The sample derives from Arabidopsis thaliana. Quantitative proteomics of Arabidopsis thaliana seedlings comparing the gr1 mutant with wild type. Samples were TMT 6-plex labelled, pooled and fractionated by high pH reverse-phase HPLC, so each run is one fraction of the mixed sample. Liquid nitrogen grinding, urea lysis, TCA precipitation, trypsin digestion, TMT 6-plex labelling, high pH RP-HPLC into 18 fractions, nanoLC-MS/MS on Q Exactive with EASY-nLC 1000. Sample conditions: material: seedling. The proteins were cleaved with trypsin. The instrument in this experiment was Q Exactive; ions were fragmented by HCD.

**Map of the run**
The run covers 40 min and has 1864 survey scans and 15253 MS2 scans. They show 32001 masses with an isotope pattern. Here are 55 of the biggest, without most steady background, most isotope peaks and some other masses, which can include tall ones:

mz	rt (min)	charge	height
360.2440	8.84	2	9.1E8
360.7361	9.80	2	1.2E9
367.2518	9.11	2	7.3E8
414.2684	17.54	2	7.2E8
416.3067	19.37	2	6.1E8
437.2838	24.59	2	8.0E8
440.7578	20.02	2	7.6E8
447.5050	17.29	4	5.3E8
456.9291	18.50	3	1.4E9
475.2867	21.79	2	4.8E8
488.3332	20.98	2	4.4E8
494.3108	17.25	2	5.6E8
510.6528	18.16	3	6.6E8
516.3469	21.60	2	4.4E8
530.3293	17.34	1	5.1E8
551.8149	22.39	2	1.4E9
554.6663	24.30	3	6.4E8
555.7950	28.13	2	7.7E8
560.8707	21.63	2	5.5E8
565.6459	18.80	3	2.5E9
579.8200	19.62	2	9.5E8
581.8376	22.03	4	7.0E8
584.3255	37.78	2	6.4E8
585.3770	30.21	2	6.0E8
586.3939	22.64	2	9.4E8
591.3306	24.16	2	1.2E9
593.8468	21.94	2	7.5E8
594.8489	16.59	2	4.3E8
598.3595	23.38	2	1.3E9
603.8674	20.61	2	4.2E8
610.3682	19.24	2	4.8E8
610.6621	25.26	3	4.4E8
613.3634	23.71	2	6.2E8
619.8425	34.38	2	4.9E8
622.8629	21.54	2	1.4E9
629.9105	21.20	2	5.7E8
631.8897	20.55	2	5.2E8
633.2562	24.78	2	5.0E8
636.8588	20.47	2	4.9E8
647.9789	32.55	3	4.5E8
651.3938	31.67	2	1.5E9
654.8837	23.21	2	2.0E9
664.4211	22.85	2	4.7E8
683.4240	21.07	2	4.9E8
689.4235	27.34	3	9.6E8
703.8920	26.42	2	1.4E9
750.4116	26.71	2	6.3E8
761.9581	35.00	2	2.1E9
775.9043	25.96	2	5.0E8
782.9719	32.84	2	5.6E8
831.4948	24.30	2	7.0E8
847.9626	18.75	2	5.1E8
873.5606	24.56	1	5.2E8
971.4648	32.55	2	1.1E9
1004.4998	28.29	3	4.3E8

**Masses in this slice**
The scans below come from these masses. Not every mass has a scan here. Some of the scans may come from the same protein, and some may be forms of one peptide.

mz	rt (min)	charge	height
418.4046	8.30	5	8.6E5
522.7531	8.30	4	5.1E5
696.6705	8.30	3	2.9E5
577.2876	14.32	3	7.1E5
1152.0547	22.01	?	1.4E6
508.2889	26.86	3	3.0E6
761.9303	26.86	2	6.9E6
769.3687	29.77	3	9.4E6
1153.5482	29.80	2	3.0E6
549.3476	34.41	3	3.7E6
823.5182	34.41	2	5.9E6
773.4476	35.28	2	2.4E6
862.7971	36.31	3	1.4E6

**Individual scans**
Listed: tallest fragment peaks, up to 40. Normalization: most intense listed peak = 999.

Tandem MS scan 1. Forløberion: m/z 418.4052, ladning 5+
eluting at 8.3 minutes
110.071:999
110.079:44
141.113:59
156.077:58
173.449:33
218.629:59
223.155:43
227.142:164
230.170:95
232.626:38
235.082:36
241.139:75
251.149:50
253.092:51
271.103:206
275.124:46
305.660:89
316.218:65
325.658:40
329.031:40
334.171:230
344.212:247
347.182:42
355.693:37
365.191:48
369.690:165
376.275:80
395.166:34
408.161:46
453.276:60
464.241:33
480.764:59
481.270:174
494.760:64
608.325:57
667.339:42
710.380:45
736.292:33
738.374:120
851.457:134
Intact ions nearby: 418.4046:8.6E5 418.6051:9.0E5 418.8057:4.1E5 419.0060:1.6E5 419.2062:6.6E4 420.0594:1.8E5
Interpreted peaks:
- 110.071: immonium H
- 223.155: int. LH-CO
- 230.170: tag ion
- 232.626: b2-NH3++
- 241.139: b2++
- 251.149: int. LH
- 253.092: y2-H2O
- 271.103: y2
- 275.124: int. HH
- 305.660: b3++
- 316.218: a1
- 325.658: b4-NH3++
- 334.171: b4++
- 344.212: b1
- 365.191: int. HLN
- 369.690: b5++
- 395.166: int. EQH
- 408.161: y3
- 453.276: a2
- 464.241: b2-NH3
- 481.270: b2
- 494.760: b7++
- 608.325: b9++
- 667.339: b4
- 710.380: a5
- 736.292: y6
- 738.374: b5
- 851.457: b6
Putative peptide: (tmt)-NHEGALHLNHAEQHHD
Estimated probability: 0.99
Source protein: Cysteine proteinase inhibitor 6 (CYS6, Q8H0X6)

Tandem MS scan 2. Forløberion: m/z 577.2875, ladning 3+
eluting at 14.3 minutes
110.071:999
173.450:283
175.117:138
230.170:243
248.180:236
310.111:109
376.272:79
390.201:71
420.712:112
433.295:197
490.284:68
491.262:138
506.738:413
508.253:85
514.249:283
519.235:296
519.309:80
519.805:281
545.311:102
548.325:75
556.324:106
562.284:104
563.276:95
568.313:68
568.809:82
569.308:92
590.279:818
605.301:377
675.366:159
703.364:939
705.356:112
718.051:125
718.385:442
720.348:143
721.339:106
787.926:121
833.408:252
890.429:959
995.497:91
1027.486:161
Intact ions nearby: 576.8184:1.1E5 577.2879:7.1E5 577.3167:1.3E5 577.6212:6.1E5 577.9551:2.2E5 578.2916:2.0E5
Interpreted peaks:
- 110.071: immonium H
- 175.117: y1
- 230.170: tag ion
- 310.111: int. HGD
- 390.201: b1
- 420.712: b5++
- 506.738: b7++
- 514.249: y9++
- 519.235: b2
- 562.284: a3
- 563.276: b8++
- 590.279: b3
- 605.301: y5
- 675.366: a4
- 703.364: b4
- 718.385: y6
- 833.408: y7
- 890.429: y8
- 1027.486: y9
Putative peptide: (tmt)-C(cam)EALHGDISQSQR
Estimated probability: 0.99
Source protein: DEAD-box ATP-dependent RNA helicase 53, mitochondrial (RH53, Q9LUW5)

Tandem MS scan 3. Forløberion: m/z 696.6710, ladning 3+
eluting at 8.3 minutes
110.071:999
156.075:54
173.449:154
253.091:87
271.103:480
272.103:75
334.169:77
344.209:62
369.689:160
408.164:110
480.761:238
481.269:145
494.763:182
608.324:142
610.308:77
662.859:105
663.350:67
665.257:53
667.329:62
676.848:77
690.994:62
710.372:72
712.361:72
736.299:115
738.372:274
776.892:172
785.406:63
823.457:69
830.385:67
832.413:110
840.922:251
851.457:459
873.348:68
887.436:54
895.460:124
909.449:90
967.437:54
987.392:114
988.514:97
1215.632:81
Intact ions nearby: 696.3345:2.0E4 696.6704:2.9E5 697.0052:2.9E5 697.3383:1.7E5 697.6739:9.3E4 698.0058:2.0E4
Same neutral mass as scan 1, at another charge and at about the same time. Recurring here: scan 1's b5, b5++, b6, b7++, b9++, y2, y3 and y6.
Interpreted peaks:
- 110.071: immonium H
- 253.091: y2-H2O
- 271.103: y2
- 334.169: b4++
- 344.209: b1
- 369.689: b5++
- 408.164: y3
- 481.269: b2
- 494.763: b7++
- 608.324: b9++
- 610.308: b3
- 665.257: y5
- 667.329: b4
- 676.848: b10++
- 690.994: prec-NH3+++
- 710.372: a5
- 712.361: b11++
- 736.299: y6
- 738.372: b5
- 776.892: b12++
- 823.457: a6
- 832.413: b13-NH3++
- 840.922: b13++
- 851.457: b6
- 873.348: y7
- 909.449: b14++
- 987.392: y8
- 988.514: b7
- 1215.632: b9
Putative peptide: (tmt)-NHEGALHLNHAEQHHD
Estimated probability: 0.99
Source protein: Cysteine proteinase inhibitor 6 (CYS6, Q8H0X6)

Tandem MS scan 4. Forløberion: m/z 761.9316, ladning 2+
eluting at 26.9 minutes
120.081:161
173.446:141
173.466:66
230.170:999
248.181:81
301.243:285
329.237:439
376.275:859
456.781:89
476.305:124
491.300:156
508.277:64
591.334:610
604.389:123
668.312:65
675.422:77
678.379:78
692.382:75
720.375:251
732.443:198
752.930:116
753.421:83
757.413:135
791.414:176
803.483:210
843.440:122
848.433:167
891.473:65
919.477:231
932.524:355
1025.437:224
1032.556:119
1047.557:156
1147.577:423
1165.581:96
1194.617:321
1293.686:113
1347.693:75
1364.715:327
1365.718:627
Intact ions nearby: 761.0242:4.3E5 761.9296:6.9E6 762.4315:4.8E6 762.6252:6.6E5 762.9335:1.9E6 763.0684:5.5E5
Interpreted peaks:
- 120.081: immonium F
- 230.170: tag ion
- 301.243: a1
- 329.237: b1
- 376.275: y1
- 476.305: b2
- 491.300: y2
- 591.334: b3
- 604.389: y3
- 675.422: y4
- 692.382: a4
- 720.375: b4
- 732.443: y5
- 752.930: prec-H2O++
- 753.421: prec-NH3++
- 791.414: b5
- 803.483: y6
- 848.433: b6
- 891.473: a7
- 919.477: b7
- 932.524: y7
- 1032.556: b8
- 1047.557: y8
- 1147.577: b9
- 1194.617: y9
Putative peptide: (tmt)-VFDEAGALDK(tmt)
Estimated probability: 0.99
Source protein: Dihydroorotase, mitochondrial (PYR4, O04904)

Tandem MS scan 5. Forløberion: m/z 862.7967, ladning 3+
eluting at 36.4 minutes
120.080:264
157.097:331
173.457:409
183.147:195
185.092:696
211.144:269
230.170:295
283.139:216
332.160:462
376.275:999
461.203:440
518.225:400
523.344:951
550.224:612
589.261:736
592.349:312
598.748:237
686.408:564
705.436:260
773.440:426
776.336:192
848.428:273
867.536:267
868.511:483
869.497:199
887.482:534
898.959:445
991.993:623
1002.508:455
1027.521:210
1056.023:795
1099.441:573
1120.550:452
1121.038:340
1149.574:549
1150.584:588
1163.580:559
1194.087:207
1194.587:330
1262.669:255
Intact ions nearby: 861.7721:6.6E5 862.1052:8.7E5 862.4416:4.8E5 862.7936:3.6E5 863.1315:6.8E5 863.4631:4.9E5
Interpreted peaks:
- 120.080: immonium F
- 230.170: tag ion
- 376.275: y1
- 592.349: y3
- 705.436: y4
- 868.511: y5
- 1163.580: b9
Putative peptide: (tmt)-ALPSESSFDPLMTLYLTDK(tmt)
Estimated probability: 0.90
Source protein: Dihydroorotase, mitochondrial (PYR4, O04904)

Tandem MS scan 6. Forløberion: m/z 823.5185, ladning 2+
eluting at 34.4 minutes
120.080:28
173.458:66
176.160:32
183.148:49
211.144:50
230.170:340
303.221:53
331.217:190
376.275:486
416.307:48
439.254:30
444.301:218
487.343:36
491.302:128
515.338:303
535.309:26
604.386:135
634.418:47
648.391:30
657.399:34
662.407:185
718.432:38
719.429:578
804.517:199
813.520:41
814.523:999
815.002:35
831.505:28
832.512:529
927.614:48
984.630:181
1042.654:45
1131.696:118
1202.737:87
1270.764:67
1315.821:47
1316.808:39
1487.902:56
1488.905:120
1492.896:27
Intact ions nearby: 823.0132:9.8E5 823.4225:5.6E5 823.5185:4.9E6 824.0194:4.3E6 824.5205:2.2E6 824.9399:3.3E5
Interpreted peaks:
- 120.080: immonium F
- 183.148: int. IP-CO
- 211.144: int. IP
- 230.170: tag ion
- 303.221: a1
- 331.217: b1
- 376.275: y1
- 416.307: a2
- 439.254: int. PIID
- 444.301: b2
- 487.343: a3
- 491.302: y2
- 515.338: b3
- 604.386: y3
- 662.407: b4
- 719.429: b5
- 804.517: a6
- 814.523: y5
- 815.002: prec-NH3++
- 832.512: b6
- 927.614: y6
- 984.630: y7
- 1042.654: b8
- 1131.696: y8
- 1202.737: y9
- 1270.764: b10
- 1315.821: y10
Putative peptide: (tmt)-TLAFGIPIIDK(tmt)
Estimated probability: 0.99
Source protein: DEAD-box ATP-dependent RNA helicase 53, mitochondrial (RH53, Q9LUW5) (or a close relative)

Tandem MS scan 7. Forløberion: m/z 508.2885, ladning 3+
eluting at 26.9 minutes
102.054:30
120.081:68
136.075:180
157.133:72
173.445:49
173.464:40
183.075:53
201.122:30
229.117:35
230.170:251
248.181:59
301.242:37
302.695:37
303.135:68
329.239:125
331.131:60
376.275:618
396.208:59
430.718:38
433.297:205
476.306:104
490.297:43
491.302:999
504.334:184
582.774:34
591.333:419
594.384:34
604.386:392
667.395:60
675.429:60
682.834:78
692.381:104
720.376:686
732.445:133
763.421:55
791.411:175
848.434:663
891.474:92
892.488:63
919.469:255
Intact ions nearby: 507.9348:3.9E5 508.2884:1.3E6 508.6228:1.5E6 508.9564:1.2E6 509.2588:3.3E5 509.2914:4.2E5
The same neutral mass as scan 4, in a different charge state and at about the same time. The peaks in common include that scan's b5, b6, b7, y1, y2, y3, y4 and y5.
Interpreted peaks:
- 102.054: immonium E
- 120.081: immonium F
- 201.122: int. LD-CO
- 229.117: int. LD
- 230.170: tag ion
- 301.242: a1
- 302.695: y3++
- 329.239: b1
- 376.275: y1
- 476.306: b2
- 491.302: y2
- 591.333: b3
- 604.386: y3
- 675.429: y4
- 692.381: a4
- 720.376: b4
- 732.445: y5
- 763.421: a5
- 791.411: b5
- 848.434: b6
- 891.474: a7
- 919.469: b7
Putative peptide: (tmt)-VFDEAGALDK(tmt)
Estimated probability: 0.99
Source protein: Dihydroorotase, mitochondrial (PYR4, O04904)

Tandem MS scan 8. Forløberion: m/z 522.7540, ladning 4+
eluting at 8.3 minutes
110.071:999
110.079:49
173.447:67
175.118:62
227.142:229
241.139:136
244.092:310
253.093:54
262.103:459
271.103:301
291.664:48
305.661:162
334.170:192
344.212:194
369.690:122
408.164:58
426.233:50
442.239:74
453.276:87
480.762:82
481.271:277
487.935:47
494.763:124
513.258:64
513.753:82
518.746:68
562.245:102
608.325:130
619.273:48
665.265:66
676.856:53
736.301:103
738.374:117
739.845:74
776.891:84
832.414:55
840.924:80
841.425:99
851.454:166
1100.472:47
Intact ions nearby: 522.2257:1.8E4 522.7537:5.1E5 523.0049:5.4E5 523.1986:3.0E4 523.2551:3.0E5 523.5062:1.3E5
Same neutral mass as scan 1, in a different charge state and at about the same time. Shared peaks include scan 1's b5, b5++, b6, b7++, b9++, y2, y3 and y6.
Interpreted peaks:
- 110.071: immonium H
- 241.139: b2++
- 253.093: y2-H2O
- 271.103: y2
- 305.661: b3++
- 334.170: b4++
- 344.212: b1
- 369.690: b5++
- 408.164: y3
- 426.233: b6++
- 453.276: a2
- 481.271: b2
- 494.763: b7++
- 608.325: b9++
- 619.273: y10++
- 665.265: y5
- 676.856: b10++
- 736.301: y6
- 738.374: b5
- 739.845: y13++
- 776.891: b12++
- 832.414: b13-NH3++
- 840.924: b13++
- 841.425: b13++ isotope
- 851.454: b6
- 1100.472: y9
Putative peptide: (tmt)-NHEGALHLNHAEQHHD
Estimated probability: 0.99
Source protein: Cysteine proteinase inhibitor 6 (CYS6, Q8H0X6)

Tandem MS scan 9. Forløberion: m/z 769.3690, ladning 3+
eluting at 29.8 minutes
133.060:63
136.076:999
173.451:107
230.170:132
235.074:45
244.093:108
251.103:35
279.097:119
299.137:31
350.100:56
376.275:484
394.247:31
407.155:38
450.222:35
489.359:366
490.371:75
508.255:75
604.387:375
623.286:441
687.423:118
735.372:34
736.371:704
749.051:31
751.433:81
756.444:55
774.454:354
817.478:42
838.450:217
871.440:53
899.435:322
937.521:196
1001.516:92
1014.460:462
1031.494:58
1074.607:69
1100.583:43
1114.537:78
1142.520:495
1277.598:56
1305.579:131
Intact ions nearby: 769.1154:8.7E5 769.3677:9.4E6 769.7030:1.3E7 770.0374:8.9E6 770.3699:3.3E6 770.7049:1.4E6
Interpreted peaks:
- 136.076: immonium Y
- 230.170: tag ion
- 235.074: int. SM(ox)
- 244.093: int. DQ
- 251.103: int. YS
- 279.097: int. YD
- 350.100: int. SM(ox)D
- 376.275: y1
- 407.155: int. YDQ
- 489.359: y2
- 508.255: b2
- 604.387: y3
- 623.286: b3
- 687.423: y4-CH4SO
- 736.371: b4
- 774.454: y5-CH4SO
- 838.450: y5
- 871.440: a5
- 899.435: b5
- 937.521: y6-CH4SO
- 1001.516: y6
- 1014.460: b6
- 1100.583: y7-CH4SO
- 1142.520: b7
- 1305.579: b8
Putative peptide: (tmt)-YDDLYDQYYSM(ox)DIK(tmt)
Estimated probability: 0.99
Source protein: Cytochrome b-c1 complex subunit 7-1, mitochondrial (QCR7-1, Q9SUU5)

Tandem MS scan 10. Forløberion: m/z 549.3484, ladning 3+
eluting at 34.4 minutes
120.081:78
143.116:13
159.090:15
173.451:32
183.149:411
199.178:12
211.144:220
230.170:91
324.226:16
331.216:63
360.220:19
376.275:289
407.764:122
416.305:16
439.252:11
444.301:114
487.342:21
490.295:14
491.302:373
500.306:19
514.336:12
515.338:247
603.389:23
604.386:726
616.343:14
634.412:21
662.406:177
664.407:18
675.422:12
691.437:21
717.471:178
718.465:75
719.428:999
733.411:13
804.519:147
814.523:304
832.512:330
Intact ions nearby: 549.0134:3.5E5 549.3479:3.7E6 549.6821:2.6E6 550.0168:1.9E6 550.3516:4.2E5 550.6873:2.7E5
The same neutral mass as scan 6, in a different charge state and at about the same time. Shared peaks include that scan's b3, b4, b5, b6, y1, y2, y3 and y5.
Interpreted peaks:
- 120.081: immonium F
- 183.149: int. IP-CO
- 211.144: int. IP
- 230.170: tag ion
- 324.226: int. IPI
- 331.216: b1
- 376.275: y1
- 407.764: y5++
- 416.305: a2
- 439.252: int. PIID
- 444.301: b2
- 487.342: a3
- 491.302: y2
- 515.338: b3
- 604.386: y3
- 634.412: a4
- 662.406: b4
- 691.437: a5
- 717.471: y4
- 719.428: b5
- 804.519: a6
- 814.523: y5
- 832.512: b6
Putative peptide: (tmt)-TLAFGIPIIDK(tmt)
Estimated probability: 0.99
Source protein: DEAD-box ATP-dependent RNA helicase 53, mitochondrial (RH53, Q9LUW5) (or a close relative)

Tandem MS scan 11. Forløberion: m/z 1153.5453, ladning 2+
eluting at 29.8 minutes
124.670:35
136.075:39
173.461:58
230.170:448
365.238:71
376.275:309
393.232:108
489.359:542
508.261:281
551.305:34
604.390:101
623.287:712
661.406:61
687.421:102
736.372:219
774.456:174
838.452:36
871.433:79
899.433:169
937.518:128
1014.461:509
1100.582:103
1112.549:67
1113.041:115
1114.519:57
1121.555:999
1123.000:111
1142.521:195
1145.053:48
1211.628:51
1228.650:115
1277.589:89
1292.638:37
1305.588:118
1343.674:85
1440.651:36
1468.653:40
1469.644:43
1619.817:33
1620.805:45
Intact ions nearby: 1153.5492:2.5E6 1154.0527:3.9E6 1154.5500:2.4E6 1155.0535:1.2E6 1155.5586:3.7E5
Same neutral mass as scan 9, in a different charge state and at about the same time. Recurring here: that scan's b5, b6, b7, b8, y1, y2, y3 and y5.
Interpreted peaks:
- 136.075: immonium Y
- 230.170: tag ion
- 365.238: a1
- 376.275: y1
- 393.232: b1
- 489.359: y2
- 508.261: b2
- 604.390: y3
- 623.287: b3
- 687.421: y4-CH4SO
- 736.372: b4
- 774.456: y5-CH4SO
- 838.452: y5
- 871.433: a5
- 899.433: b5
- 937.518: y6-CH4SO
- 1014.461: b6
- 1100.582: y7-CH4SO
- 1114.519: a7
- 1121.555: prec-CH4SO++
- 1142.521: b7
- 1277.589: a8
- 1292.638: y8
- 1305.588: b8
- 1343.674: y9-CH4SO
- 1440.651: a9
- 1468.653: b9
- 1469.644: b9 isotope
- 1619.817: y11-CH4SO
Putative peptide: (tmt)-YDDLYDQYYSM(ox)DIK(tmt)
Estimated probability: 0.99
Source protein: Cytochrome b-c1 complex subunit 7-1, mitochondrial (QCR7-1, Q9SUU5)

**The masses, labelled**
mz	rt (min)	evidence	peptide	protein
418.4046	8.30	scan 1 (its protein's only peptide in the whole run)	(tmt)-NHEGALHLNHAEQHHD	CYS6 (rests on one peptide)
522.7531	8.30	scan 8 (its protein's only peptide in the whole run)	(tmt)-NHEGALHLNHAEQHHD	CYS6 (rests on one peptide)
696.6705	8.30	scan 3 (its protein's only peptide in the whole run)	(tmt)-NHEGALHLNHAEQHHD	CYS6 (rests on one peptide)
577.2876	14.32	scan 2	(tmt)-C(cam)EALHGDISQSQR	RH53
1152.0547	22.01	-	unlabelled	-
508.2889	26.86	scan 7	(tmt)-VFDEAGALDK(tmt)	PYR4
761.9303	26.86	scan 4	(tmt)-VFDEAGALDK(tmt)	PYR4
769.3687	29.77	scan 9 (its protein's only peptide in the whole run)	(tmt)-YDDLYDQYYSM(ox)DIK(tmt)	QCR7-1 (rests on one peptide)
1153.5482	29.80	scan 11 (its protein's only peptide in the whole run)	(tmt)-YDDLYDQYYSM(ox)DIK(tmt)	QCR7-1 (rests on one peptide)
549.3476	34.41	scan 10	(tmt)-TLAFGIPIIDK(tmt)	RH53 (or a close relative)
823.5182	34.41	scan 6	(tmt)-TLAFGIPIIDK(tmt)	RH53 (or a close relative)
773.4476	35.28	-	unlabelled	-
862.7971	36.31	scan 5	(tmt)-ALPSESSFDPLMTLYLTDK(tmt)	PYR4

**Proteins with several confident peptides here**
- Scans 2, 6 and 10: 2 peptides of DEAD-box ATP-dependent RNA helicase 53, mitochondrial (RH53, Q9LUW5). These scans cover residues 155-165 and 375-387 of its 616 residues. 1 of the peptides could also come from a close relative.
- Scans 4, 5 and 7: 2 peptides of Dihydroorotase, mitochondrial (PYR4, O04904). These scans cover residues 93-111 and 311-320 of its 377 residues.